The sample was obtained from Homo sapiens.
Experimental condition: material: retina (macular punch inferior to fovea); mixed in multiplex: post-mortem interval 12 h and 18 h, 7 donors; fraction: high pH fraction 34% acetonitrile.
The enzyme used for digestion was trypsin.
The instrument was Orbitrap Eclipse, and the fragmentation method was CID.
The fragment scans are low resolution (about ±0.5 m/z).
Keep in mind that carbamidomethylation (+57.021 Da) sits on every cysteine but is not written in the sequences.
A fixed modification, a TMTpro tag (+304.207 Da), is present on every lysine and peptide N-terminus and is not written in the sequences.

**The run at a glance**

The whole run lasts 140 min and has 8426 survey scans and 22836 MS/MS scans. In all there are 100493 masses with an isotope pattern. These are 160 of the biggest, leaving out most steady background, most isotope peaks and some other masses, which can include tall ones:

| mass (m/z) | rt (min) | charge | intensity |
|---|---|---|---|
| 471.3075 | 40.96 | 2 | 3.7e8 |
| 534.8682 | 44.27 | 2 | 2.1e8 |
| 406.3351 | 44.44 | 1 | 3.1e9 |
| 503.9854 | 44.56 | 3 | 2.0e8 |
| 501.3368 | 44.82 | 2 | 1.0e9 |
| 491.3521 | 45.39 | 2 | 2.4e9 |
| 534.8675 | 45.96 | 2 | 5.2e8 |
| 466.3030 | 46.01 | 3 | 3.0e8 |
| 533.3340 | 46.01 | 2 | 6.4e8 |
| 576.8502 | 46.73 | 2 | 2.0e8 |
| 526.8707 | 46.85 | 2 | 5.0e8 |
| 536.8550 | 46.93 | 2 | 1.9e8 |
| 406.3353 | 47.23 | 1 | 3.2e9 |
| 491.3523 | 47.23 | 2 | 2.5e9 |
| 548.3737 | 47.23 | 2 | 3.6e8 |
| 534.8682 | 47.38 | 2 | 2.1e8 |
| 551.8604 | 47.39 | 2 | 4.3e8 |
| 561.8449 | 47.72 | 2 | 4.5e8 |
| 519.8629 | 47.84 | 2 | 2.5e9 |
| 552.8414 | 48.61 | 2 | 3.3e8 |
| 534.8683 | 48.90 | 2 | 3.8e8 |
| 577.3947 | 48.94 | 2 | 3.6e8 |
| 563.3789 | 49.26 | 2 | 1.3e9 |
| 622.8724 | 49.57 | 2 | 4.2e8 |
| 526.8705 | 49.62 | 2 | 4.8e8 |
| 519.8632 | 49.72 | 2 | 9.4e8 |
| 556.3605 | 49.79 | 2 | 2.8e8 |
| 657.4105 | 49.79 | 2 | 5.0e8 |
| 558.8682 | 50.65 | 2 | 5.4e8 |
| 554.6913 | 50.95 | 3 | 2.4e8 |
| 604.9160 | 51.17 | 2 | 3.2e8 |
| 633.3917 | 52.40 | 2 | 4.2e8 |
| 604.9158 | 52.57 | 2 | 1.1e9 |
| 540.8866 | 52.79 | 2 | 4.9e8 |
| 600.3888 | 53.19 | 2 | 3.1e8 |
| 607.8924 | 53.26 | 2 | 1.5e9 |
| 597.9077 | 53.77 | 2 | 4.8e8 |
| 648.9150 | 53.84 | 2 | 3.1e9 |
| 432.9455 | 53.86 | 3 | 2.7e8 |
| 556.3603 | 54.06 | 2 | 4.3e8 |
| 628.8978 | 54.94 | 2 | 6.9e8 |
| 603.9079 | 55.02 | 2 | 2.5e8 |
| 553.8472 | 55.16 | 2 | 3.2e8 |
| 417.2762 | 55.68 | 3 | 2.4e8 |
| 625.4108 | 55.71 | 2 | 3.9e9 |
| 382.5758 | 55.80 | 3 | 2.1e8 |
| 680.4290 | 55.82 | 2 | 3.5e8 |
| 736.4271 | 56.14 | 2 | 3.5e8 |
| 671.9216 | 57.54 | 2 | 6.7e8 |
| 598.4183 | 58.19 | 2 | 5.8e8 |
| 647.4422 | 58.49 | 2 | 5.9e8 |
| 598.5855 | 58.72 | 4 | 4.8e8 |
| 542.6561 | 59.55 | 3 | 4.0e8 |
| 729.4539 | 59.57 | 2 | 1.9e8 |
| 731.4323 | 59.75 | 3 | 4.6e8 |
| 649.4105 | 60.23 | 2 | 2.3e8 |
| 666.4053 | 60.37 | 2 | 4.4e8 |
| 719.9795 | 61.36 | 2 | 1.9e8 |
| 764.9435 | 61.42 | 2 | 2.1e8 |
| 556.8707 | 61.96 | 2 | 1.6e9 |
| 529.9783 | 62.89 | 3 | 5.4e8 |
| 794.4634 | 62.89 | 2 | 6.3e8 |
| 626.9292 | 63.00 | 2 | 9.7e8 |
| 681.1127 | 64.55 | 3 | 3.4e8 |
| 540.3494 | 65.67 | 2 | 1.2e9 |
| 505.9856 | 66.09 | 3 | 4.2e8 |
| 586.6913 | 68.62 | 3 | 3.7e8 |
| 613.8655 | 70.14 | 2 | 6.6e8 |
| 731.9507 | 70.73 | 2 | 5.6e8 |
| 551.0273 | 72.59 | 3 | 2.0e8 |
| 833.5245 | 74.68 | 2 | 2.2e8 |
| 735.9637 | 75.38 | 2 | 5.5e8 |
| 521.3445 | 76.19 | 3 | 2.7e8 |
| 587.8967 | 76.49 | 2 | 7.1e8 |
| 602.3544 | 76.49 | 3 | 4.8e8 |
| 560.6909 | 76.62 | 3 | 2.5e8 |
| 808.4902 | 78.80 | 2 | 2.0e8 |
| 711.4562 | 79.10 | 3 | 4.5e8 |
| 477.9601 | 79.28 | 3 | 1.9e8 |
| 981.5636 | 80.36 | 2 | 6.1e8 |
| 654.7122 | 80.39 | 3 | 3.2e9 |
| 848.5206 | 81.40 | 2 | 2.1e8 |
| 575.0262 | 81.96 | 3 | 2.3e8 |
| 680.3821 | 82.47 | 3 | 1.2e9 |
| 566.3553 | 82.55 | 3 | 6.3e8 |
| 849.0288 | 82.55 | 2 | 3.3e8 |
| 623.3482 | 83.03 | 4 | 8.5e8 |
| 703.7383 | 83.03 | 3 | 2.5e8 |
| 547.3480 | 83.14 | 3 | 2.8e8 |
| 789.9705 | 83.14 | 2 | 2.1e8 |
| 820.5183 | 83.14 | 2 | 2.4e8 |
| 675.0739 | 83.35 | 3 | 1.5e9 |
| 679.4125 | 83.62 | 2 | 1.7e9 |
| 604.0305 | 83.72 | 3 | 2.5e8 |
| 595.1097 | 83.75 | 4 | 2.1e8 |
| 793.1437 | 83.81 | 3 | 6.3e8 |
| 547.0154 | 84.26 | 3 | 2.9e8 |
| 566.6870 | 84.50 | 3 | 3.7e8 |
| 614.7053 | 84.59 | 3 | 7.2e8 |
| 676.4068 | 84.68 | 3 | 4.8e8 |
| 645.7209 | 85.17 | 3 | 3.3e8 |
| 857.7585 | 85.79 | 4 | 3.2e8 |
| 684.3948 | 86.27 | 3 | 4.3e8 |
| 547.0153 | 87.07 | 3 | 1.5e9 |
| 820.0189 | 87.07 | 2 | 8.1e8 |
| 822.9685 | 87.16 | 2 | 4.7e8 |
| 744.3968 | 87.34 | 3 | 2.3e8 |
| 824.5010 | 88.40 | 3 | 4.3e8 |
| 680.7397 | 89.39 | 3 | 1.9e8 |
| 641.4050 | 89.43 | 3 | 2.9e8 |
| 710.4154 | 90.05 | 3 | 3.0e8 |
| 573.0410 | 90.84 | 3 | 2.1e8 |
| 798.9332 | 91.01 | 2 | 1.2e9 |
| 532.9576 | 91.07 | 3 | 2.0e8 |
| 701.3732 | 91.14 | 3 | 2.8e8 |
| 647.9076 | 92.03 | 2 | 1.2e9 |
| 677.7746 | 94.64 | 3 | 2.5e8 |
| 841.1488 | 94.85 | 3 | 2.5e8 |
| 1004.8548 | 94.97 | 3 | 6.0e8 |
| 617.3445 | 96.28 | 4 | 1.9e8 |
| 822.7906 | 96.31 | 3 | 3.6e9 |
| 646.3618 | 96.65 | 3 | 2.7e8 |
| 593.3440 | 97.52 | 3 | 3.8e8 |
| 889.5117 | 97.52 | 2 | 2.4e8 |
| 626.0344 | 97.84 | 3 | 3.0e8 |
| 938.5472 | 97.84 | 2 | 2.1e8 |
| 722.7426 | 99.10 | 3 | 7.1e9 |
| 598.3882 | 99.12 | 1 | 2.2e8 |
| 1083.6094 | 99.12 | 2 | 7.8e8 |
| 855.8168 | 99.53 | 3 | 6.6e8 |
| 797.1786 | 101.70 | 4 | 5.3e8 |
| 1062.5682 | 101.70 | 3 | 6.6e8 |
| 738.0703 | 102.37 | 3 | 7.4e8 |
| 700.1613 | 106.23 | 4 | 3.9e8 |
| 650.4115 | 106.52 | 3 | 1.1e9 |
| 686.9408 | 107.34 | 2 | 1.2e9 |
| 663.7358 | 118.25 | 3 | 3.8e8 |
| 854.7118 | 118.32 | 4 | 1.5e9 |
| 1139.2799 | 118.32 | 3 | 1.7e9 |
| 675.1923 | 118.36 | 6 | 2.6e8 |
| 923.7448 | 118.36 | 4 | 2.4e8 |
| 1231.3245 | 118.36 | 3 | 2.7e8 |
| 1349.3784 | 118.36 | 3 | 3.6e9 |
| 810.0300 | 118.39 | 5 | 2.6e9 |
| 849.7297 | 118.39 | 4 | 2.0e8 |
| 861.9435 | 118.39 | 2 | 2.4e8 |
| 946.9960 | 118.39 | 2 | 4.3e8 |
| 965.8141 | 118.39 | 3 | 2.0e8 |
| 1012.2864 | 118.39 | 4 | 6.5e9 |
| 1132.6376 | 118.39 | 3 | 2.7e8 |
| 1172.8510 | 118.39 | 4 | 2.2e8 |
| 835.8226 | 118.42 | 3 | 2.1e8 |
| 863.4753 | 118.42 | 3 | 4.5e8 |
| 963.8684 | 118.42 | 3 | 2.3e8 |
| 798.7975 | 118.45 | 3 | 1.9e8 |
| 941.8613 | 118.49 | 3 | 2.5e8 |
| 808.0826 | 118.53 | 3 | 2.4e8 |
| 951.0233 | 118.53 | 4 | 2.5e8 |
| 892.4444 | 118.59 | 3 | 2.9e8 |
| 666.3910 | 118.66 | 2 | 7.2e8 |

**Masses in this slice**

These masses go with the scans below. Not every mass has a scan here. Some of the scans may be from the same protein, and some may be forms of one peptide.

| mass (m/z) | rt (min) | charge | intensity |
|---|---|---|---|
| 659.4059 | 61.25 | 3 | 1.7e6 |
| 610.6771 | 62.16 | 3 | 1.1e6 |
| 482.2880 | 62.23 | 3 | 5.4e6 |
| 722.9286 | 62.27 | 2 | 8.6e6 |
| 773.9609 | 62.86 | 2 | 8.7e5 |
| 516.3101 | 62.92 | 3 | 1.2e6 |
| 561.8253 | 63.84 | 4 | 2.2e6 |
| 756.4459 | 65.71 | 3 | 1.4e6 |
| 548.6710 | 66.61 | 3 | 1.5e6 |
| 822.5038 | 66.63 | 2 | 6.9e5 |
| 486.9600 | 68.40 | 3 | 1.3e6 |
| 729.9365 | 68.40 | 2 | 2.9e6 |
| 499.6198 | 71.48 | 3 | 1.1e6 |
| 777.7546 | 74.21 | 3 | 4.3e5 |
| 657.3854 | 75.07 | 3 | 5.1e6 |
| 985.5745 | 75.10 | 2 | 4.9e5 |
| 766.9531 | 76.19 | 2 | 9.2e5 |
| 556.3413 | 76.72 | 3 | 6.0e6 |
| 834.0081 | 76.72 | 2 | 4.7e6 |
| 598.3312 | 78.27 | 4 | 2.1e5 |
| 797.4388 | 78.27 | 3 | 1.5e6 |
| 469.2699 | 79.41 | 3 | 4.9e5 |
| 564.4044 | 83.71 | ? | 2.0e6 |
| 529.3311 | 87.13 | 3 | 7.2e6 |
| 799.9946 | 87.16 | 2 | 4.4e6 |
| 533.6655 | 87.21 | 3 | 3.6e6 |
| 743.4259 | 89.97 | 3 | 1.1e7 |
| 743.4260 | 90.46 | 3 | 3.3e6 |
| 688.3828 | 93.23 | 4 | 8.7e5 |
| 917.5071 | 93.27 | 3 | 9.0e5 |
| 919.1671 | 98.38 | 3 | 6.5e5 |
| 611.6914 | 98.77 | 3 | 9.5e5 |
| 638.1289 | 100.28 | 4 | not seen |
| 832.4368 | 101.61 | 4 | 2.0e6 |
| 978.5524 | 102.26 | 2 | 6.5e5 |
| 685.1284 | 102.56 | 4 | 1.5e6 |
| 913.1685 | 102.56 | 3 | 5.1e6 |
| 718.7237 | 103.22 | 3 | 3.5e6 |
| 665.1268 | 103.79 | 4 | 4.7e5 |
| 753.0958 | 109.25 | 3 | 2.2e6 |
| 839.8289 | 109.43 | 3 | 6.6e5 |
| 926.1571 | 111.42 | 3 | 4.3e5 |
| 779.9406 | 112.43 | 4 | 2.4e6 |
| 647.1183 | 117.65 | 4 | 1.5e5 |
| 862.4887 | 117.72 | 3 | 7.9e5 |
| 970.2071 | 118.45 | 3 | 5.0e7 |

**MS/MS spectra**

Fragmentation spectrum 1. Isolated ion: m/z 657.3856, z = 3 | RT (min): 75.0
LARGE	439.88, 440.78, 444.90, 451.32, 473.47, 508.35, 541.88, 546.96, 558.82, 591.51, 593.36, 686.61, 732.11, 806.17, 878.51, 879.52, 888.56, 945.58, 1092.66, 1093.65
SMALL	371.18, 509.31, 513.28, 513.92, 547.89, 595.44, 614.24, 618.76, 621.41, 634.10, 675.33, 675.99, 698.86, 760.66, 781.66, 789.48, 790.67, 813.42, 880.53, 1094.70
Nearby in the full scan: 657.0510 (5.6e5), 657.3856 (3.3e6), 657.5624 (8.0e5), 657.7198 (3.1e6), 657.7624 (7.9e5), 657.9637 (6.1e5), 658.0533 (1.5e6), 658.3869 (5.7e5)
Annotation: 439.88 is y5(2+), 444.90 is b6(2+), 451.32 is y1, 473.47 is b7(2+), 508.35 is y2, 509.31 is y2+i, 513.28 is y6(2+), 541.88 is y7(2+), 546.96 is b8(2+), 591.51 is y8(2+), 595.44 is b9(2+), 621.41 is y3, 675.33 is b10(2+), 732.11 is b11(2+), 760.66 is b12(2+), 781.66 is y4, 789.48 is b5, 790.67 is b5+i, 878.51 is y5, 879.52 is y5+i, 888.56 is b6, 945.58 is b7, 1092.66 is b8, 1093.65 is b8+i
Putative peptide: ASVVQVGFPCLGK
How sure: secure, 99%
Source protein: Wnt inhibitory factor 1 (WIF1, Q9Y5W5)

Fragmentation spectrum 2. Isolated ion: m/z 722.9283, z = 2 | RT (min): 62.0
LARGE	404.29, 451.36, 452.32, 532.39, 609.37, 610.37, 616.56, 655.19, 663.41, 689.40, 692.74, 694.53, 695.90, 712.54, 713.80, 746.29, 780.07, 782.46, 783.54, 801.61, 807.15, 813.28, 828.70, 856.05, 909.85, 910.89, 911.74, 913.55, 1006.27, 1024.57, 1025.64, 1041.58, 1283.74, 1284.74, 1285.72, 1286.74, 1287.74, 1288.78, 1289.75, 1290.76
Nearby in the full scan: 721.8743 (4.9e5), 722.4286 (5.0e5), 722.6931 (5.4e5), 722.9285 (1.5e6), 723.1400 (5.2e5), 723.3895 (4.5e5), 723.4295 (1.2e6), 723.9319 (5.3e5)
Annotation: 404.29 is b1, 451.36 is y1, 452.32 is y1+i, 532.39 is b2, 663.41 is b3, 713.80 is p-H2O(2+), 782.46 is y4, 783.54 is y4+i, 913.55 is y5, 1024.57 is y6-NH3, 1041.58 is y6
Putative peptide: VQMPSFK
How sure: probable, 90%
Source protein: Protein AHNAK2 (AHNAK2, Q8IVF2)

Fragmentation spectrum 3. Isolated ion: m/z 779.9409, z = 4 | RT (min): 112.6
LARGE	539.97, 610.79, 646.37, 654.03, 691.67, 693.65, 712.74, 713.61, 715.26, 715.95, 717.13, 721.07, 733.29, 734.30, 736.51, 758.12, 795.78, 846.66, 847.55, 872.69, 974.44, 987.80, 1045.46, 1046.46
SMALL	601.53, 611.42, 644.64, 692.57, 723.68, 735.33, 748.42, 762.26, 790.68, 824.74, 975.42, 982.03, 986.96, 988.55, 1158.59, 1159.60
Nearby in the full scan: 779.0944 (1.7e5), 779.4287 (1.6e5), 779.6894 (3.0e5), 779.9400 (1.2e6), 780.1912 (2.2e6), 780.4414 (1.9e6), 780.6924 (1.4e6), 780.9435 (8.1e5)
Annotation: 539.97 is b4(2+), 644.64 is y11(2+), 646.37 is b3, 654.03 is b11(3+), 691.67 is b12(3+), 712.74 is y12(2+), 715.26 is b13(3+) or y6-H2O, 733.29 is y6, 734.30 is y6+i, 758.12 is b14(3+), 790.68 is b8(2+), 824.74 is y18(3+), 974.44 is y8, 975.42 is y8+i, 1045.46 is y9, 1158.59 is y10, 1159.60 is y10+i
Putative peptide: LLDKPEQFLHELAQIPNFAER
How sure: secure, 99%
Source protein: Formin-1 (FMN1, Q68DA7)

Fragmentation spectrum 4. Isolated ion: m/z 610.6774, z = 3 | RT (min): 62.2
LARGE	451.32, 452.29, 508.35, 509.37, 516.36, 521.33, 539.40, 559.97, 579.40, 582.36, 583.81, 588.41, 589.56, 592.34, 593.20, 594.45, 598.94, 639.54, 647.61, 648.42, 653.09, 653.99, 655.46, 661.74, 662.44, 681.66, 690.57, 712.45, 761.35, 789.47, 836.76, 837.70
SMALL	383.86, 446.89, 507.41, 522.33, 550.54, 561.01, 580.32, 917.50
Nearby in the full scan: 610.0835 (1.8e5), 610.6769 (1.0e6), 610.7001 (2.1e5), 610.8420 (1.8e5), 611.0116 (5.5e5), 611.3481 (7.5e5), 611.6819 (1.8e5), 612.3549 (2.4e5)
Annotation: 451.32 is y1, 452.29 is y1+i, 507.41 is b6-H2O(2+), 508.35 is y2, 509.37 is y2+i, 516.36 is b6(2+), 521.33 is y7(2+), 559.97 is b7(2+), 579.40 is b8-H2O(2+), 588.41 is b8(2+), 655.46 is y3, 661.74 is b9(2+), 690.57 is b10(2+), 712.45 is y4, 789.47 is b4, 917.50 is b5
Putative peptide: WGIQQNSGFGK
How sure: secure, 99%
Source protein: UAP56-interacting factor (FYTTD1, Q96QD9)

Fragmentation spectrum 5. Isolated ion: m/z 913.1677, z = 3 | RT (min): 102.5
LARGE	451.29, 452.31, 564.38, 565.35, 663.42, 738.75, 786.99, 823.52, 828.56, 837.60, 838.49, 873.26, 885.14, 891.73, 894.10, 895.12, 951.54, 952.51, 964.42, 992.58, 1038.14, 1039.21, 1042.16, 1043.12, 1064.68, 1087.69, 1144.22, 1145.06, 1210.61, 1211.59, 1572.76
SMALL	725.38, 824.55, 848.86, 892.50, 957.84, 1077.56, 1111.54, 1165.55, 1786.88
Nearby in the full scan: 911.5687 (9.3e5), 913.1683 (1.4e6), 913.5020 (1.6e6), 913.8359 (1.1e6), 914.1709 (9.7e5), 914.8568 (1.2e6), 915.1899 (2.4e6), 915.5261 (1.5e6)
Annotation: 451.29 is y1, 452.31 is y1+i, 564.38 is y2, 565.35 is y2+i, 663.42 is y3, 725.38 is b3, 786.99 is b10(2+), 823.52 is y4, 824.55 is y4+i, 828.56 is b11-H2O(2+), 837.60 is b11(2+), 885.14 is b12-H2O(2+) or y12-H2O(2+), 894.10 is y12(2+) or b12(2+), 951.54 is y5 or b5, 957.84 is b13(2+), 1038.14 is b14(2+), 1064.68 is y6, 1087.69 is b15(2+), 1111.54 is b6, 1144.22 is b16(2+), 1165.55 is y7, 1210.61 is b7, 1211.59 is b7+i, 1572.76 is b10, 1786.88 is b12 or y12
Putative peptide: QYEILCVSQFTLQCVLK
How sure: secure, 99%
Source protein: D-aminoacyl-tRNA deacylase 1 (DTD1, Q8TEA8)

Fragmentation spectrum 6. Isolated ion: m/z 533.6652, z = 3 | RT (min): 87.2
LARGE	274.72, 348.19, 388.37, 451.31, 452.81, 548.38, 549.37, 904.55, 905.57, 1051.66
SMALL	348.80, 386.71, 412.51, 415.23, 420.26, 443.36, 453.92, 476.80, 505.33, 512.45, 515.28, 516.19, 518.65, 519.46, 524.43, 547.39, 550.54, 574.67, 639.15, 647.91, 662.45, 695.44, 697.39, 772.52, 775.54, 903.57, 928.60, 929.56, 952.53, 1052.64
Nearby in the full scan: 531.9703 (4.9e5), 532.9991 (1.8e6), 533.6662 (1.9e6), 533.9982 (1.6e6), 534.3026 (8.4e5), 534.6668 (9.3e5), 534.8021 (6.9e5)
Annotation: 274.72 is y2(2+), 348.19 is y3(2+), 388.37 is b4(2+), 451.31 is y1, 452.81 is b5(2+), 515.28 is b2, 548.38 is y2, 549.37 is y2+i, 662.45 is b3, 695.44 is y3, 775.54 is b4, 904.55 is b5, 905.57 is b5+i, 1051.66 is b6, 1052.64 is b6+i
Putative peptide: PLFLEFPK
How sure: secure, 99%
Source protein: Lysosomal alpha-glucosidase (GAA, P10253)

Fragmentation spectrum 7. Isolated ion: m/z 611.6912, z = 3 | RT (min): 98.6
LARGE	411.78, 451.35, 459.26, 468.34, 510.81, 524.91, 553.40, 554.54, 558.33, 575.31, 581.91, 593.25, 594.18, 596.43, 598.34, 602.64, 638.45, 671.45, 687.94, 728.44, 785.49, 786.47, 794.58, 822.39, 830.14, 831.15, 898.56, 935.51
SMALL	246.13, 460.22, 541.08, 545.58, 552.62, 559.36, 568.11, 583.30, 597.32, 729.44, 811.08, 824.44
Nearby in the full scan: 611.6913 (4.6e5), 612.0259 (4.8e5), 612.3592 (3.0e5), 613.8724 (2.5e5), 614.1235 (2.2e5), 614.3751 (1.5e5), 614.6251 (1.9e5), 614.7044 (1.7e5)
Annotation: 246.13 is y2, 411.78 is b5(2+), 459.26 is y4, 460.22 is y4+i, 524.91 is b7(2+), 553.40 is b8(2+), 558.33 is y5, 559.36 is y5+i, 581.91 is b9(2+), 598.34 is y12(2+), 638.45 is b10(2+) or b3, 671.45 is y6, 687.94 is b11(2+), 728.44 is y7, 729.44 is y7+i, 785.49 is y8, 786.47 is y8+i, 794.58 is b13(2+), 822.39 is b5, 830.14 is b14(2+), 898.56 is y9, 935.51 is b6
Putative peptide: M[+15.9949]DALALLGGLVNVAR
How sure: secure, 99%
Source protein: Progestin and adipoQ receptor family member 4 (PAQR4, Q8N4S7)

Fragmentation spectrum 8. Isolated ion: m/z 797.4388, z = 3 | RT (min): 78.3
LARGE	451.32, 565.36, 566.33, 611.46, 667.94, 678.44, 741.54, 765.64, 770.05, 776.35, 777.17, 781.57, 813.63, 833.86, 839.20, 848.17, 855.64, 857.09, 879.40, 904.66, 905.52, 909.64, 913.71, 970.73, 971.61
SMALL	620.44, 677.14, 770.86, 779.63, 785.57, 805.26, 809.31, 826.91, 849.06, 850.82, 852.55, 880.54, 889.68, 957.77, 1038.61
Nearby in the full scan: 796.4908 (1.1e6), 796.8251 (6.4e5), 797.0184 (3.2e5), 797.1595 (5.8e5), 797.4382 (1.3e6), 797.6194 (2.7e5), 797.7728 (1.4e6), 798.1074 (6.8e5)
Annotation: 451.32 is y1, 565.36 is y2, 566.33 is y2+i, 611.46 is b7-H2O(2+), 620.44 is b7(2+), 667.94 is b8-H2O(2+), 677.14 is b8(2+), 678.44 is y3, 741.54 is b9(2+), 770.05 is b10(2+), 813.63 is b11(2+), 848.17 is b12-H2O(2+), 852.55 is y5, 857.09 is b12(2+), 904.66 is b13-H2O(2+), 909.64 is y6, 913.71 is b13(2+), 970.73 is b14(2+), 1038.61 is y7
Putative peptide: SHLYFWTLEGSSLNK
How sure: secure, 99%
Source protein: Echinoderm microtubule-associated protein-like 1 (EML1, O00423)

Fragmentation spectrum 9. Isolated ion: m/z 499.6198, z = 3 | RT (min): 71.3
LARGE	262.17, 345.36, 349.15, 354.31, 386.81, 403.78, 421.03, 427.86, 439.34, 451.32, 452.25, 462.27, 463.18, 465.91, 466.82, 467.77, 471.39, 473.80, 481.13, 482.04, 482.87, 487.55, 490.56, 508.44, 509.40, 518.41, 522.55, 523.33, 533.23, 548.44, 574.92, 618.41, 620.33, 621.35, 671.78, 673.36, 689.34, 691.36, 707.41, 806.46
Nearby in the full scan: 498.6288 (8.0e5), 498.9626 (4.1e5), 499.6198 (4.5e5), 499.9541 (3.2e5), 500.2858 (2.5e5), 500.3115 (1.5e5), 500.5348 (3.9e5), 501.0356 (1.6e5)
Annotation: 262.17 is y2, 349.15 is y3, 439.34 is b6(2+), 462.27 is y4, 463.18 is y4+i, 473.80 is b7-H2O(2+), 482.04 is y10(2+), 482.87 is b7(2+), 509.40 is b8-H2O(2+), 518.41 is b8(2+), 533.23 is y5, 574.92 is b9(2+), 618.41 is b10(2+), 620.33 is y6, 621.35 is y6+i, 673.36 is y7-H2O, 689.34 is b4-H2O, 691.36 is y7, 707.41 is b4, 806.46 is b5
Putative peptide: MVTAVASALSSR
How sure: secure, 99%
Source protein: Hemoglobin subunit gamma-1 (HBG1, P69891) (or a close relative)

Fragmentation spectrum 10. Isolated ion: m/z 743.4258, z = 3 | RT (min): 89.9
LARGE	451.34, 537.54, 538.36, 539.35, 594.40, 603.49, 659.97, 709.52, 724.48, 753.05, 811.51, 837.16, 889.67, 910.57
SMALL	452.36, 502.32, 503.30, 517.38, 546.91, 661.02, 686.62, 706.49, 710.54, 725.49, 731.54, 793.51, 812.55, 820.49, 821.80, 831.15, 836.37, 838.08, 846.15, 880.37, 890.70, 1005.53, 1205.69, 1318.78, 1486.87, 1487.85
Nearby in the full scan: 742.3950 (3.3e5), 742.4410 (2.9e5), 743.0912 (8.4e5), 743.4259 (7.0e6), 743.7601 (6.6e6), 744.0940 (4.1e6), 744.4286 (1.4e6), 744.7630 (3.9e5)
Annotation: 451.34 is y1, 452.36 is y1+i, 503.30 is b7(2+), 517.38 is b2, 538.36 is y2, 539.35 is y2+i, 546.91 is b8(2+), 594.40 is b9-H2O(2+), 603.49 is b9(2+) or y8-H2O(2+), 659.97 is b10(2+), 706.49 is y3-H2O, 709.52 is b11(2+), 724.48 is y3, 725.49 is y3+i, 753.05 is b12(2+), 793.51 is y4-H2O, 811.51 is y4, 812.55 is y4+i, 820.49 is b5, 837.16 is b13-H2O(2+), 846.15 is b13(2+), 889.67 is b14(2+), 910.57 is y5, 1005.53 is b7, 1205.69 is b9, 1318.78 is b10, 1486.87 is b12-H2O
Putative peptide: LVN[+0.9840]GMGQSLIVSWSK
How sure: probable, 90%
Source protein: Exportin-T (XPOT, O43592)

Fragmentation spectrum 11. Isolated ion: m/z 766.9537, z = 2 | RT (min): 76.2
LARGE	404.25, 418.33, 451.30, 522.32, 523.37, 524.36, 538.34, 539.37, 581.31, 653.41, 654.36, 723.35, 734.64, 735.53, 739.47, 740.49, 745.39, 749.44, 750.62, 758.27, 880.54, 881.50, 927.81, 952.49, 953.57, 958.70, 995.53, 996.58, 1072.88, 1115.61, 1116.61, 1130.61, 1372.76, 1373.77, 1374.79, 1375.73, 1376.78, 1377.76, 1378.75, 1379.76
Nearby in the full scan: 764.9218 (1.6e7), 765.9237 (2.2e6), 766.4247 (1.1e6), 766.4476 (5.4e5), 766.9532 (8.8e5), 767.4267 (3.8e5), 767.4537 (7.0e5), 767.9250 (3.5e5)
Annotation: 418.33 is b1, 451.30 is y1, 538.34 is y2, 539.37 is y2+i, 581.31 is b2, 653.41 is y3, 739.47 is a3, 749.44 is b3-H2O, 750.62 is b3-H2O+i, 758.27 is p-H2O(2+), 880.54 is b4, 952.49 is y5, 995.53 is b5, 996.58 is b5+i, 1115.61 is y6
Putative peptide: LYWLDSK
How sure: favoured, 75%
Source protein: Very low-density lipoprotein receptor (VLDLR, P98155), if the peptide is right

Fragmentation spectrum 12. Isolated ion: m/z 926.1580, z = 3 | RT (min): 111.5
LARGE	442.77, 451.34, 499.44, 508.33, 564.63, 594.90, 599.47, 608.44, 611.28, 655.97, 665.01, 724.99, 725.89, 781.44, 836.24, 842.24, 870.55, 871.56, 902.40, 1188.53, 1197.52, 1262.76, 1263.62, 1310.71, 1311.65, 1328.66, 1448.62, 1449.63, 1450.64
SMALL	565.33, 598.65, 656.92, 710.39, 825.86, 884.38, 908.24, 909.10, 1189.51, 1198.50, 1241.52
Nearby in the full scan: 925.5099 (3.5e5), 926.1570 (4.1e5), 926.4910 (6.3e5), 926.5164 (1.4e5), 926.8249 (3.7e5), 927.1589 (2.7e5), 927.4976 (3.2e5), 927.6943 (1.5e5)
Annotation: 451.34 is y1, 508.33 is b6(2+), 594.90 is y7(2+), 608.44 is b8(2+), 655.97 is b9-H2O(2+), 665.01 is b9(2+), 724.99 is y9(2+), 781.44 is y10(2+), 884.38 is b5-H2O, 902.40 is b5, 1188.53 is y7, 1189.51 is y7+i, 1197.52 is b8-H2O, 1198.50 is b8-H2O+i, 1310.71 is b9-H2O, 1311.65 is b9-H2O+i, 1328.66 is b9, 1448.62 is y9, 1449.63 is y9+i
Putative peptide: YADFTLLSIPYPGCEFFK
How sure: probable, 90%
Source protein: Phosphatidylinositol-3,5-bisphosphate 3-phosphatase MTMR14 (MTMR14, Q8NCE2)

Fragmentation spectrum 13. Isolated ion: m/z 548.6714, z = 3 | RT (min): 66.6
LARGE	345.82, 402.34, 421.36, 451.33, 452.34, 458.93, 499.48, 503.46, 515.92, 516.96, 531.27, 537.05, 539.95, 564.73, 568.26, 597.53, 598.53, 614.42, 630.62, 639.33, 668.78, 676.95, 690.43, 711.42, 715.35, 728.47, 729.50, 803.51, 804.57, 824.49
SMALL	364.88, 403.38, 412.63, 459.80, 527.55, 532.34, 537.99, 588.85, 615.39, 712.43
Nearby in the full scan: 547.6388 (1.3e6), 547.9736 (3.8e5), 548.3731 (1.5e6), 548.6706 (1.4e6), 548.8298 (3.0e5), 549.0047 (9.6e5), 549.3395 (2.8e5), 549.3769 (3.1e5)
Annotation: 345.82 is b4(2+), 364.88 is y3(2+), 402.34 is b5(2+), 421.36 is y4(2+), 451.33 is y1, 452.34 is y1+i, 458.93 is b6(2+), 515.92 is b7(2+), 597.53 is b8(2+), 614.42 is y2, 615.39 is y2+i, 690.43 is b4, 711.42 is y3-NH3, 712.43 is y3-NH3+i, 728.47 is y3, 729.50 is y3+i, 803.51 is b5, 804.57 is b5+i, 824.49 is y4-NH3
Putative peptide: ASNLLLNYK
How sure: secure, 99%
Source protein: Serine/threonine-protein kinase VRK1 (VRK1, Q99986)

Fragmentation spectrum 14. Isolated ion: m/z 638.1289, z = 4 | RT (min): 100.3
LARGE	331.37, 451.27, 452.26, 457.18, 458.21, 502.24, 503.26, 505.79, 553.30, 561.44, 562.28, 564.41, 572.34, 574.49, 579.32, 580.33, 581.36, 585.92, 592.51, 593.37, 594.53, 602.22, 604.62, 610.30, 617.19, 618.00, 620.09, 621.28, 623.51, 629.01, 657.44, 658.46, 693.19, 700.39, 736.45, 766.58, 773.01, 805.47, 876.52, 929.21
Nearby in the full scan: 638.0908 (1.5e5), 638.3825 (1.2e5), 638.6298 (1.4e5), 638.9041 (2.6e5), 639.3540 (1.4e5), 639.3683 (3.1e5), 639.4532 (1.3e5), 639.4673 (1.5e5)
Annotation: 451.27 is y1, 452.26 is y1+i, 503.26 is y6(2+), 580.33 is y2, 610.30 is y8(2+), 618.00 is b8(2+), 657.44 is b9-H2O(2+), 658.46 is y9(2+), 693.19 is y3, 766.58 is b4, 773.01 is b11(2+), 929.21 is b14(2+)
Putative peptide: LYQGINQLPNVIQALEK
How sure: secure, 99%
Source protein: DNA mismatch repair protein Msh2 (MSH2, P43246)

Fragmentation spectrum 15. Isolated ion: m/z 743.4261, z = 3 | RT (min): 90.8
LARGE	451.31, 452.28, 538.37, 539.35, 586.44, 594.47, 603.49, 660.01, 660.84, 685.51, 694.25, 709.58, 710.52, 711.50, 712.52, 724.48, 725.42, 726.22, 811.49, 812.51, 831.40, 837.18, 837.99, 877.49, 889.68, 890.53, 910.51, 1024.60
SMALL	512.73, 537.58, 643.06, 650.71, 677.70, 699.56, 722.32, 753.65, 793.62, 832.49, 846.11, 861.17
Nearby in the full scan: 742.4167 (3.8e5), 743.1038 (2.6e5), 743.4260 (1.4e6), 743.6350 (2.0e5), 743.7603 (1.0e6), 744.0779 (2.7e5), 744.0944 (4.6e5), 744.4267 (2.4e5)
Same precursor as scan 10. The peaks in common include that scan's b11(2+), b13(2+), b14(2+), y1, y2, y3, y4 and y5.
Annotation: 451.31 is y1, 452.28 is y1+i, 538.37 is y2, 539.35 is y2+i, 594.47 is b9-H2O(2+), 603.49 is b9(2+) or y8-H2O(2+), 660.01 is b10(2+), 709.58 is b11(2+), 724.48 is y3, 811.49 is y4, 812.51 is y4+i, 837.18 is b13-H2O(2+), 846.11 is b13(2+), 877.49 is b6, 889.68 is b14(2+), 910.51 is y5
Putative peptide: LVN[+0.9840]GMGQSLIVSWSK
How sure: probable, 90%
Source protein: Exportin-T (XPOT, O43592)

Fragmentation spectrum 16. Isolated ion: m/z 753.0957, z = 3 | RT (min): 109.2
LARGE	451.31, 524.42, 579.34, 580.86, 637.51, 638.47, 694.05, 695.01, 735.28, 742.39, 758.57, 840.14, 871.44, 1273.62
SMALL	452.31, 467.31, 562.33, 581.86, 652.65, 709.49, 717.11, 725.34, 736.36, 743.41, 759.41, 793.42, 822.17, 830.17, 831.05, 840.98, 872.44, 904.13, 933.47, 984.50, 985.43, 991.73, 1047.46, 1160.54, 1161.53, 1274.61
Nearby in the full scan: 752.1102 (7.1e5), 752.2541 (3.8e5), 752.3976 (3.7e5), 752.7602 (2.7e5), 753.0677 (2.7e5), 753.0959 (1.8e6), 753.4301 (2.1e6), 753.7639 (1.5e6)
Annotation: 451.31 is y1, 452.31 is y1+i, 524.42 is b6(2+), 562.33 is y2-NH3, 579.34 is y2, 580.86 is b7(2+), 637.51 is b8(2+), 694.05 is b9(2+), 725.34 is y3-NH3, 742.39 is y3, 743.41 is y3+i, 758.57 is b10(2+), 831.05 is b11-H2O(2+), 840.14 is b11(2+), 871.44 is y4, 872.44 is y4+i, 904.13 is b12(2+), 933.47 is b5, 984.50 is y5, 985.43 is y5+i, 1047.46 is b6, 1160.54 is b7, 1161.53 is b7+i, 1273.62 is b8, 1274.61 is b8+i
Putative peptide: AEEWLNLLLEYQK
How sure: secure, 99%
Source protein: Dystrophin (DMD, P11532)

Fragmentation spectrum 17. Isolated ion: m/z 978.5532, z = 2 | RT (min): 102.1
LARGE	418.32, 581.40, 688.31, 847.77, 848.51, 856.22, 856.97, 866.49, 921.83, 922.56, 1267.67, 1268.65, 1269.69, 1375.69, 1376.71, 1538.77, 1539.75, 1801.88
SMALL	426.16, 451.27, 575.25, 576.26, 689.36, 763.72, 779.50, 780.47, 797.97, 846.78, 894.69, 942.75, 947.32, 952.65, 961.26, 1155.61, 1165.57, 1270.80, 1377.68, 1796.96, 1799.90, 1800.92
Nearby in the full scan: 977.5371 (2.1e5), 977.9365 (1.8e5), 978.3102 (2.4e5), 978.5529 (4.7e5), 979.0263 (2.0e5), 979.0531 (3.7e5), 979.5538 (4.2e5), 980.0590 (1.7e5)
Annotation: 418.32 is b1, 451.27 is y3, 581.40 is b2, 688.31 is y11(2+), 1165.57 is y9, 1375.69 is y11, 1376.71 is b9, 1377.68 is b9+i, 1538.77 is y12
Putative peptide: LYPLAIQICEYLR
How sure: probable, 90%
Source protein: Vacuolar protein sorting-associated protein 16 homolog (VPS16, Q9H269)

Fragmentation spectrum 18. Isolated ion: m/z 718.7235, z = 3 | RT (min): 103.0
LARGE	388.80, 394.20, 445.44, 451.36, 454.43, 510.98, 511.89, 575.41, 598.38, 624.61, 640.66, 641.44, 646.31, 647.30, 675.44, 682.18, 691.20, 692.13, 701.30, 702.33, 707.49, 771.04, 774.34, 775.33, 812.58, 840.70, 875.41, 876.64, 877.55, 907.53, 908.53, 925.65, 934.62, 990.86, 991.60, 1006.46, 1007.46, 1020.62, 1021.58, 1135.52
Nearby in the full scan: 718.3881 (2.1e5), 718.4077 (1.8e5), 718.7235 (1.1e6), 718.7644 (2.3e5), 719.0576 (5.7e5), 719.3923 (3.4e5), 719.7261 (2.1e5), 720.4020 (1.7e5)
Annotation: 624.61 is y10(2+), 640.66 is b8(2+), 646.31 is y5, 647.30 is y5+i, 675.44 is b3-H2O, 691.20 is b9(2+), 774.34 is y6, 775.33 is y6+i, 875.41 is y7, 876.64 is b12(2+), 907.53 is b5, 908.53 is b5+i, 990.86 is b14(2+), 1006.46 is y8, 1020.62 is b6
Putative peptide: LFQTIIQMTQNEDLR
How sure: probable, 90%
Source protein: E3 ubiquitin-protein ligase HACE1 (HACE1, Q8IYU2)

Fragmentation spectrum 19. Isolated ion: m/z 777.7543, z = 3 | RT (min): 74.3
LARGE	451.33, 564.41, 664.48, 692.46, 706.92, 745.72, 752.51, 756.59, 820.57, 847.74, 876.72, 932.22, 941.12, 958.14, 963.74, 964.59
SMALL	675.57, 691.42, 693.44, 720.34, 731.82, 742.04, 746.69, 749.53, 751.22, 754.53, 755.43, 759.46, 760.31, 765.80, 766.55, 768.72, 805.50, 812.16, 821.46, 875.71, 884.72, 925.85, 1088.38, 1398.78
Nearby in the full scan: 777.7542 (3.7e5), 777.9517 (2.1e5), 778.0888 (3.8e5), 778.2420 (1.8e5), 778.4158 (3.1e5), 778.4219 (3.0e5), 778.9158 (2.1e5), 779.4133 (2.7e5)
Annotation: 451.33 is y1, 564.41 is y2, 691.42 is b3, 692.46 is y3, 693.44 is y3+i, 706.92 is b9(2+), 731.82 is y10-H2O(2+), 805.50 is y4, 820.57 is b11(2+), 875.71 is b12-H2O(2+), 884.72 is b12(2+), 932.22 is b13-H2O(2+), 941.12 is b13(2+), 964.59 is b5
Putative peptide: ILCCISCNSNIQIK
How sure: probable, 90%
Source protein: Nuclear pore complex protein Nup205 (NUP205, Q92621)

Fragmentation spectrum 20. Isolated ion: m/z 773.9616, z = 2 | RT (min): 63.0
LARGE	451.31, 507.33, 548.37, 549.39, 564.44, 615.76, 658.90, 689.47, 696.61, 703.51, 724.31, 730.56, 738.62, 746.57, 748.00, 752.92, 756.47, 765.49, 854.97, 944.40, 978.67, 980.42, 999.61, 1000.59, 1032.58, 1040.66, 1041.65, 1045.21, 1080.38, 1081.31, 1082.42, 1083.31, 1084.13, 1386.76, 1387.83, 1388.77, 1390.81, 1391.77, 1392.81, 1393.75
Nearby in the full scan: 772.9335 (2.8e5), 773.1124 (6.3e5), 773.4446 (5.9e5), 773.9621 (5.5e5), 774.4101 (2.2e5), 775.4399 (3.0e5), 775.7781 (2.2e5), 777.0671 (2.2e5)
Annotation: 451.31 is y1, 507.33 is b2, 548.37 is y2, 549.39 is y2+i, 999.61 is b6, 1000.59 is b6+i, 1040.66 is y6, 1041.65 is y6+i
Putative peptide: TTPTFFPK
How sure: probable, 90%
Source protein: Lysosomal alpha-glucosidase (GAA, P10253)

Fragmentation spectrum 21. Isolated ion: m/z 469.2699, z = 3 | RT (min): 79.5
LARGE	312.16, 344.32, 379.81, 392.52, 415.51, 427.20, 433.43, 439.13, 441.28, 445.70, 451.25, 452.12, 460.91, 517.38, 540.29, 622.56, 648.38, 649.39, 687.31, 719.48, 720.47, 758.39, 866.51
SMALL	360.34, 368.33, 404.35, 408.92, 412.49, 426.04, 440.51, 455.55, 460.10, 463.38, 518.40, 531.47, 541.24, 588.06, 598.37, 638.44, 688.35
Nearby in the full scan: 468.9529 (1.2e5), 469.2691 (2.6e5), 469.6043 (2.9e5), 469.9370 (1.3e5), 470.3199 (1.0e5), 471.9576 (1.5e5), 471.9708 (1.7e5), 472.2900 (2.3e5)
Annotation: 312.16 is y2, 344.32 is y5(2+), 360.34 is b4(2+), 379.81 is y6(2+), 404.35 is b1, 427.20 is y3, 445.70 is y7(2+), 463.38 is p-H2O(3+), 517.38 is b2, 518.40 is b2+i, 540.29 is y4, 541.24 is y4+i, 648.38 is b3, 649.39 is b3+i, 687.31 is y5, 688.35 is y5+i, 719.48 is b4, 720.47 is b4+i, 758.39 is y6, 866.51 is b5
Putative peptide: VLMAFLDHR
How sure: secure, 99%
Source protein: Exportin-T (XPOT, O43592)

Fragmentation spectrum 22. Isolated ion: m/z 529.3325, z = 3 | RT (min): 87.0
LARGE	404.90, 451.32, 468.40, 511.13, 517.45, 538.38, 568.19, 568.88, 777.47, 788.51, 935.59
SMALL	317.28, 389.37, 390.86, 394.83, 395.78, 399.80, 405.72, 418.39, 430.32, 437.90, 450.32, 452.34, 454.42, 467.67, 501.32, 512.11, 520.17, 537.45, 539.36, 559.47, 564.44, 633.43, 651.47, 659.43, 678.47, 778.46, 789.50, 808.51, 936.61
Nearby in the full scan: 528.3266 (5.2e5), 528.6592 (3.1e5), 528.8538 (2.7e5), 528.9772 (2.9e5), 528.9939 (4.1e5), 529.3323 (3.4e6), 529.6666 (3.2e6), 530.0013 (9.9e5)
Annotation: 394.83 is b4(2+), 399.80 is y4(2+), 418.39 is b1, 451.32 is y1, 452.34 is y1+i, 468.40 is b5(2+), 538.38 is y2, 539.36 is y2+i, 568.19 is b7(2+), 633.43 is y3-H2O, 651.47 is y3, 659.43 is b3, 788.51 is b4, 789.50 is b4+i, 935.59 is b5, 936.61 is b5+i
Putative peptide: IIQEFLSK
How sure: secure, 99%
Source protein: DNA mismatch repair protein Msh2 (MSH2, P43246)

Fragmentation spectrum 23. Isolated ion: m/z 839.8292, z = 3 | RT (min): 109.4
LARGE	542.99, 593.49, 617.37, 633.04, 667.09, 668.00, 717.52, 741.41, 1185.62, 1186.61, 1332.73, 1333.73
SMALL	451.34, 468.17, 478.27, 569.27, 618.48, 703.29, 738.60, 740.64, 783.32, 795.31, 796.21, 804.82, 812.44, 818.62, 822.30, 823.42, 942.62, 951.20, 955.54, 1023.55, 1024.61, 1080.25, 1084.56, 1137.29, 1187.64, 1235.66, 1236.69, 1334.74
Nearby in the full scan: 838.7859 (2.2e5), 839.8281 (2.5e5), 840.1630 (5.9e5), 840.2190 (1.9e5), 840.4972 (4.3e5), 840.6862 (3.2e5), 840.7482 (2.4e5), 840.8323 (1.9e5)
Annotation: 542.99 is b7(2+), 593.49 is b8(2+), 617.37 is b3, 667.09 is y13(2+), 717.52 is y14(2+), 951.20 is y18(2+), 955.54 is b6, 1023.55 is b17(2+), 1024.61 is y10, 1080.25 is b18(2+), 1084.56 is b7, 1185.62 is b8, 1186.61 is b8+i, 1235.66 is y12, 1236.69 is y12+i, 1332.73 is y13, 1333.73 is y13+i
Putative peptide: QALPQLETPPNPSALLALLAR
How sure: probable, 90%
Source protein: Calmodulin-regulated spectrin-associated protein 3 (CAMSAP3, Q9P1Y5)

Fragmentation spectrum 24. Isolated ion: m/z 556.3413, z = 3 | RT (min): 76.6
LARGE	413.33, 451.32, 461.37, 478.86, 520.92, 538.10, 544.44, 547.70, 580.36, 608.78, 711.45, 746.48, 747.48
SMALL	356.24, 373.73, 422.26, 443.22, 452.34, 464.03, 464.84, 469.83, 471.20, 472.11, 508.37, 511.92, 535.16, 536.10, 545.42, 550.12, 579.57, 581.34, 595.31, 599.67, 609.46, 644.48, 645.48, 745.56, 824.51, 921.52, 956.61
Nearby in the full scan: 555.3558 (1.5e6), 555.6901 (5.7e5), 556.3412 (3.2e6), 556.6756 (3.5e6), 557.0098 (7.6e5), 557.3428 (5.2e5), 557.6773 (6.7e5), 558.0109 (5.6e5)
Annotation: 356.24 is y3(2+), 373.73 is b4(2+), 422.26 is b5(2+), 451.32 is y1, 452.34 is y1+i, 461.37 is y5(2+), 469.83 is b6-H2O(2+), 478.86 is b6(2+), 511.92 is y6(2+), 544.44 is b7(2+), 580.36 is y2, 581.34 is y2+i, 608.78 is b8(2+), 645.48 is b3, 711.45 is y3, 746.48 is b4, 747.48 is b4+i, 824.51 is y4, 921.52 is y5, 956.61 is b6
Putative peptide: NLLTPLMEK
How sure: secure, 99%
Source protein: Exportin-T (XPOT, O43592)

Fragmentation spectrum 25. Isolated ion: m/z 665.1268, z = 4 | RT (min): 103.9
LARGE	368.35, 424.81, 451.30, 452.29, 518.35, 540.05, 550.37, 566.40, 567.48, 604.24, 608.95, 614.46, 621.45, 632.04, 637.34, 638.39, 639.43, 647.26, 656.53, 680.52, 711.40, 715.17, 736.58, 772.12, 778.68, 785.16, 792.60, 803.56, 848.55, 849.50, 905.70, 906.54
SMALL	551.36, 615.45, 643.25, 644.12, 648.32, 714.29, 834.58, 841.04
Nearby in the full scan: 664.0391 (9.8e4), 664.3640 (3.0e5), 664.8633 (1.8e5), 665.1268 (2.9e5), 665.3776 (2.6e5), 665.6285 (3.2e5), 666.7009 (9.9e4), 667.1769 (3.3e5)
Annotation: 451.30 is y1, 452.29 is y1+i, 550.37 is y2, 551.36 is y2+i, 792.60 is y11(2+), 848.55 is b5, 849.50 is b5+i, 905.70 is y13(2+)
Putative peptide: SVFPLPEPQDFFLASQVK
How sure: probable, 90%
Source protein: Formin-1 (FMN1, Q68DA7)

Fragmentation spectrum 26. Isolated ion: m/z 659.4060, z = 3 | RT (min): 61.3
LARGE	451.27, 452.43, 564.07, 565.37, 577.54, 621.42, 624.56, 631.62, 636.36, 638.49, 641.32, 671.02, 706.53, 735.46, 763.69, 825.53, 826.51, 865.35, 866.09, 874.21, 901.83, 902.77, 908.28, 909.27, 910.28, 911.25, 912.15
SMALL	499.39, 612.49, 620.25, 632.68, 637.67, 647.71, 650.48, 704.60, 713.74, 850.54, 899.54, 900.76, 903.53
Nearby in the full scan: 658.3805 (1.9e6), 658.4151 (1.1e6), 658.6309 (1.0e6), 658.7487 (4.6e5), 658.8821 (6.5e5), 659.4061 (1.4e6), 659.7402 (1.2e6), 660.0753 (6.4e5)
Annotation: 451.27 is y1, 499.39 is b3(2+), 564.07 is b4(2+) or y7(2+), 565.37 is y2, 620.25 is y8(2+), 621.42 is b5(2+), 636.36 is y3, 671.02 is b6(2+), 706.53 is b7(2+), 735.46 is y4, 763.69 is b8(2+)
Putative peptide: KLFEDVANK
How sure: secure, 99%
Source protein: Ubiquitin carboxyl-terminal hydrolase 47 (USP47, Q96K76)

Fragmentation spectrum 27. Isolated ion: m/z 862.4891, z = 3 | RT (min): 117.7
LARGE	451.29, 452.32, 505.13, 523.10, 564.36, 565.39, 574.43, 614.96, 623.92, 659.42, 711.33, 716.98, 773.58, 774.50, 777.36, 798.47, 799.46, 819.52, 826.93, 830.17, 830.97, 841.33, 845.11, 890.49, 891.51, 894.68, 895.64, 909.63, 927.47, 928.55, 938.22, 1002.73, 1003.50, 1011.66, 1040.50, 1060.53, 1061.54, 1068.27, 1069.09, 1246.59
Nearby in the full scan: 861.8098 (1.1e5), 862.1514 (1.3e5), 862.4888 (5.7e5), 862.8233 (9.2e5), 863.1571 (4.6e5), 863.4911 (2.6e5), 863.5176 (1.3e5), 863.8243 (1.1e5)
Annotation: 451.29 is y1, 452.32 is y1+i, 564.36 is y2, 565.39 is y2+i, 574.43 is b8(2+), 614.96 is b9-H2O(2+), 623.92 is b9(2+), 659.42 is b10(2+), 711.33 is y3, 716.98 is b11(2+), 773.58 is b12(2+), 777.36 is b4, 798.47 is y4, 799.46 is y4+i, 830.17 is b13(2+), 890.49 is b5, 891.51 is b5+i, 894.68 is b14(2+), 927.47 is y5, 928.55 is y5+i, 938.22 is b15(2+), 1002.73 is b16-H2O(2+), 1011.66 is b16(2+), 1040.50 is y6, 1060.53 is b7, 1061.54 is b7+i, 1068.27 is b17(2+), 1246.59 is b9
Putative peptide: TNWAIGLSVADLIESM[+15.9949]LK
How sure: secure, 99%
Source protein: L-lactate dehydrogenase B chain (LDHB, P07195)

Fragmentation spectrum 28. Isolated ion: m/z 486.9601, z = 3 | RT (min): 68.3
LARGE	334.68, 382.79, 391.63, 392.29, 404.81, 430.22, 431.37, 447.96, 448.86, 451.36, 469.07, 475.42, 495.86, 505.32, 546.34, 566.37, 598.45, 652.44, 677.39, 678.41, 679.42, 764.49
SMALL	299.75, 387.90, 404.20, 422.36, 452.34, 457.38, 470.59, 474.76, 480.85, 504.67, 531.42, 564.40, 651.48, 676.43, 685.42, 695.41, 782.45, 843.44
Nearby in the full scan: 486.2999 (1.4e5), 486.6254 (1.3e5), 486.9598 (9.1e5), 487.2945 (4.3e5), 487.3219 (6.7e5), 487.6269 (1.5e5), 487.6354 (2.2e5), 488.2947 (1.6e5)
Annotation: 299.75 is y2(2+), 387.90 is b4(2+), 391.63 is y4(2+), 422.36 is b5-H2O(2+), 451.36 is y1, 452.34 is y1+i, 457.38 is y5(2+), 495.86 is b6-H2O(2+), 546.34 is b2, 598.45 is y2, 677.39 is b3, 678.41 is b3+i, 685.42 is y3, 782.45 is y4, 843.44 is b5-H2O
Putative peptide: LQMPSFK
How sure: secure, 99%
Source protein: Protein AHNAK2 (AHNAK2, Q8IVF2)

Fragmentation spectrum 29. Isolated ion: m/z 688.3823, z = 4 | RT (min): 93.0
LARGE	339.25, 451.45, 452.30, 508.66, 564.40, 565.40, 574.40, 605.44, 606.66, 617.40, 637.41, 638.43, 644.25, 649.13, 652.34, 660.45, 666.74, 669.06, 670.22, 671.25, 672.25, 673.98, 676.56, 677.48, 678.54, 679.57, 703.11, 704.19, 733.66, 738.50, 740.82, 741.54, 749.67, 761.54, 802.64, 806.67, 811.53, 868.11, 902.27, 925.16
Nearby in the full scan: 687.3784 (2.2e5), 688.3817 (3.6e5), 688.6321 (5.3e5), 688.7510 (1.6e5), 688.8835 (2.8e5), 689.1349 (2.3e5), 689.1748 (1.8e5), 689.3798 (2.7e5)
Annotation: 339.25 is y3(2+), 451.45 is y1, 452.30 is y1+i, 660.45 is y3-NH3, 673.98 is b9(2+), 677.48 is y3, 678.54 is y3+i, 703.11 is y9(2+), 761.54 is b4, 802.64 is y11(2+) or b11-H2O(2+), 811.53 is b11(2+), 868.11 is b12(2+), 925.16 is b13(2+)
Putative peptide: ETLISWLQAQM[+15.9949]LNPQPEK
How sure: secure, 99%
Source protein: Exportin-T (XPOT, O43592)

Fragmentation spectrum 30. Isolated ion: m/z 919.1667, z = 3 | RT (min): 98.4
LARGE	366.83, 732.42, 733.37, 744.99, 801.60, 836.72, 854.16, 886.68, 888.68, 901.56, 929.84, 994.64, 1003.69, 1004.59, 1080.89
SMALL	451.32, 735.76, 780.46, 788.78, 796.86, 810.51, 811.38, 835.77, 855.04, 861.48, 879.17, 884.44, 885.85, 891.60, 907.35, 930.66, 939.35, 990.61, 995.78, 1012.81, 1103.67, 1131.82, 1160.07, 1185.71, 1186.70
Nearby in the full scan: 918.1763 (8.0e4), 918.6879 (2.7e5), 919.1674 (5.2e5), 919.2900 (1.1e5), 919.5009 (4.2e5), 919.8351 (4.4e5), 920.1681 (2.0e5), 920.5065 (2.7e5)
Annotation: 366.83 is y4(2+), 451.32 is y1, 732.42 is y4, 733.37 is y4+i, 744.99 is b10(2+), 801.60 is b11-H2O(2+), 810.51 is b11(2+), 854.16 is b12(2+), 861.48 is y5, 886.68 is b5, 888.68 is b13-H2O(2+), 1003.69 is b15-H2O(2+), 1012.81 is b15(2+), 1185.71 is b7, 1186.70 is b7+i
Putative peptide: QLLNLWISDTMSSTEPPSK
How sure: probable, 90%
Source protein: GTP-binding protein 10 (GTPBP10, A4D1E9)

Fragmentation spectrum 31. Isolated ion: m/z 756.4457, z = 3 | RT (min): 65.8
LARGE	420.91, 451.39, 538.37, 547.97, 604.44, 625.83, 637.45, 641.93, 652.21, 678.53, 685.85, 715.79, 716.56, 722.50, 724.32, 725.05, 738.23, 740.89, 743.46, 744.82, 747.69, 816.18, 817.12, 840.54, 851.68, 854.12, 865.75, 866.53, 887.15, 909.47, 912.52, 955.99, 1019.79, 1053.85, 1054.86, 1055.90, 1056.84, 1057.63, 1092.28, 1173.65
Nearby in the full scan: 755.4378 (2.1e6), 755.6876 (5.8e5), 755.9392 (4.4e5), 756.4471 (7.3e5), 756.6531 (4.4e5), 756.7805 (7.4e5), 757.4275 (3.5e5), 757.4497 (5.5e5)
Annotation: 451.39 is y1, 538.37 is y2, 547.97 is b4(2+), 637.45 is y3, 678.53 is b6(2+), 816.18 is b8(2+), 865.75 is b9(2+), 909.47 is b10(2+), 912.52 is y5, 1173.65 is y7
Putative peptide: IKEDNFFQVSK
How sure: secure, 99%
Source protein: Riboflavin kinase (RFK, Q969G6)

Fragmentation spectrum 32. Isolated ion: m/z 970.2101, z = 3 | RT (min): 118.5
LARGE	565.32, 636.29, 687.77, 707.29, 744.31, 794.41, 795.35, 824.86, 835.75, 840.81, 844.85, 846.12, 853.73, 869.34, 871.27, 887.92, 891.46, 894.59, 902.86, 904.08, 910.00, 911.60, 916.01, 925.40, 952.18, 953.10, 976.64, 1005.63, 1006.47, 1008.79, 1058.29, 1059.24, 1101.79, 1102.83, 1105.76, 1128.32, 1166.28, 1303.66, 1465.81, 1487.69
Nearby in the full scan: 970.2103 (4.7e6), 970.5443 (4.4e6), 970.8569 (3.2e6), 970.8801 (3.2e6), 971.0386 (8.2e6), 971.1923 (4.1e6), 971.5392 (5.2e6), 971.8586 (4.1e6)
Annotation: 636.29 is y6, 707.29 is y7, 794.41 is y8, 795.35 is y8+i, 840.81 is b5, 846.12 is b12(2+), 853.73 is y16(2+), 902.86 is b13(2+), 911.60 is b6, 952.18 is b14(2+), 1008.79 is b15(2+), 1058.29 is b16(2+), 1101.79 is b17(2+), 1105.76 is y11, 1128.32 is b18-H2O(2+)
Putative peptide: LVLPIAYEFNPELVLVSAGFDAAR
How sure: probable, 90%
Source protein: Protein deacetylase HDAC6 (HDAC6, Q9UBN7)

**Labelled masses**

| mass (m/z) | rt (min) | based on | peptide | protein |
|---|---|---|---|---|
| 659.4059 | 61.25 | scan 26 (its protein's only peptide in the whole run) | KLFEDVANK | USP47 (rests on one peptide) |
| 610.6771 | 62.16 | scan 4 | WGIQQNSGFGK | FYTTD1 |
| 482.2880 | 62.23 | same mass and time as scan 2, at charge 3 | VQMPSFK | AHNAK2 |
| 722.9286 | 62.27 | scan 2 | VQMPSFK | AHNAK2 |
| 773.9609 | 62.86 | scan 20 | TTPTFFPK | GAA |
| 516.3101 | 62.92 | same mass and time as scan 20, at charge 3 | TTPTFFPK | GAA |
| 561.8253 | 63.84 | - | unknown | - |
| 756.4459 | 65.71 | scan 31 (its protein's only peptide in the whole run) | IKEDNFFQVSK | RFK (rests on one peptide) |
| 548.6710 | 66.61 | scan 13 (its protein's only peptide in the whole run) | ASNLLLNYK | VRK1 (rests on one peptide) |
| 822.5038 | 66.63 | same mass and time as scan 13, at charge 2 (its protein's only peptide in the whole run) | ASNLLLNYK | VRK1 (rests on one peptide) |
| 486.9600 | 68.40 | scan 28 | LQMPSFK | AHNAK2 |
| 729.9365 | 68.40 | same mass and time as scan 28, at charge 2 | LQMPSFK | AHNAK2 |
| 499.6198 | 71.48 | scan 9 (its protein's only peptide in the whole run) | MVTAVASALSSR | HBG1 (or a close relative) (rests on one peptide) |
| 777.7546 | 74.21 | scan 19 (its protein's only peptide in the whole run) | ILCCISCNSNIQIK | NUP205 (rests on one peptide) |
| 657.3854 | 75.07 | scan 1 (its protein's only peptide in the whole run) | ASVVQVGFPCLGK | WIF1 (rests on one peptide) |
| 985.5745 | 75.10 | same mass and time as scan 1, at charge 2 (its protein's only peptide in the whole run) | ASVVQVGFPCLGK | WIF1 (rests on one peptide) |
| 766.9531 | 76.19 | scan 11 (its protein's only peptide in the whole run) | LYWLDSK (uncertain) | VLDLR, if the peptide is right (rests on one peptide) |
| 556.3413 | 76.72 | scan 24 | NLLTPLMEK | XPOT |
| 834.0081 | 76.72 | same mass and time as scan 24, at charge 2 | NLLTPLMEK | XPOT |
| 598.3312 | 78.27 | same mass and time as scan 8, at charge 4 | SHLYFWTLEGSSLNK | EML1 |
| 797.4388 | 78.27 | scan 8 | SHLYFWTLEGSSLNK | EML1 |
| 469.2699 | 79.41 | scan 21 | VLMAFLDHR | XPOT |
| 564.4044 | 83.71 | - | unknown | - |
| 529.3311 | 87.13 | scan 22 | IIQEFLSK | MSH2 |
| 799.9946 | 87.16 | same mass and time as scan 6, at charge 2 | PLFLEFPK | GAA |
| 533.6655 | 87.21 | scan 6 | PLFLEFPK | GAA |
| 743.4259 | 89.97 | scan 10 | LVN[+0.9840]GMGQSLIVSWSK | XPOT |
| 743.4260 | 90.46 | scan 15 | LVN[+0.9840]GMGQSLIVSWSK | XPOT |
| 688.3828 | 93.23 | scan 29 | ETLISWLQAQM[+15.9949]LNPQPEK | XPOT |
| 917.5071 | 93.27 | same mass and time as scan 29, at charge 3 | ETLISWLQAQM[+15.9949]LNPQPEK | XPOT |
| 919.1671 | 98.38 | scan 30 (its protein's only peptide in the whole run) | QLLNLWISDTMSSTEPPSK | GTPBP10 (rests on one peptide) |
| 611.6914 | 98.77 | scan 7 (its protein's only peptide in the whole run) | M[+15.9949]DALALLGGLVNVAR | PAQR4 (rests on one peptide) |
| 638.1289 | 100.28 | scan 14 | LYQGINQLPNVIQALEK | MSH2 |
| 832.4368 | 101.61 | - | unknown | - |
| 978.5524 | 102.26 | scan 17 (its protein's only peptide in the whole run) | LYPLAIQICEYLR | VPS16 (rests on one peptide) |
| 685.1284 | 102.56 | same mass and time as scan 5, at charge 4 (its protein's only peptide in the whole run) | QYEILCVSQFTLQCVLK | DTD1 (rests on one peptide) |
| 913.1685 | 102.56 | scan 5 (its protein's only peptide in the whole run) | QYEILCVSQFTLQCVLK | DTD1 (rests on one peptide) |
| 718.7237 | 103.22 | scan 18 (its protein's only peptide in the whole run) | LFQTIIQMTQNEDLR | HACE1 (rests on one peptide) |
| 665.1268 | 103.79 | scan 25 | SVFPLPEPQDFFLASQVK | FMN1 |
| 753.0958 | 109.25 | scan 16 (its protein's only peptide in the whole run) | AEEWLNLLLEYQK | DMD (rests on one peptide) |
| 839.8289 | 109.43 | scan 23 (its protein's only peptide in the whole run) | QALPQLETPPNPSALLALLAR | CAMSAP3 (rests on one peptide) |
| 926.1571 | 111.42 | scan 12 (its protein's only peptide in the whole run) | YADFTLLSIPYPGCEFFK | MTMR14 (rests on one peptide) |
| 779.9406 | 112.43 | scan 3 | LLDKPEQFLHELAQIPNFAER | FMN1 |
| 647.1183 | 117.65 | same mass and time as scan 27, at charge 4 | TNWAIGLSVADLIESM[+15.9949]LK | LDHB |
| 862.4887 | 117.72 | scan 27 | TNWAIGLSVADLIESM[+15.9949]LK | LDHB |
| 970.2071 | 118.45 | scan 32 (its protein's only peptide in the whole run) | LVLPIAYEFNPELVLVSAGFDAAR | HDAC6 (rests on one peptide) |

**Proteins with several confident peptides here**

- Scans 2 and 28: 2 peptides of Protein AHNAK2 (AHNAK2, Q8IVF2). These scans cover residues 1414-1420 and 1579-1585 of its 5795 residues.
- Scans 3 and 25: 2 peptides of Formin-1 (FMN1, Q68DA7). These scans cover residues 1120-1140 and 1245-1262 of its 1419 residues.
- Scans 6 and 20: 2 peptides of Lysosomal alpha-glucosidase (GAA, P10253). These scans cover residues 155-162 and 726-733 of its 952 residues.
- Scans 10, 15, 21, 24 and 29: 4 peptides of Exportin-T (XPOT, O43592). These scans cover residues 81-98, 294-308, 523-531 and 619-627 of its 962 residues.
- Scans 14 and 22: 2 peptides of DNA mismatch repair protein Msh2 (MSH2, P43246). These scans cover residues 407-423 and 883-890 of its 934 residues.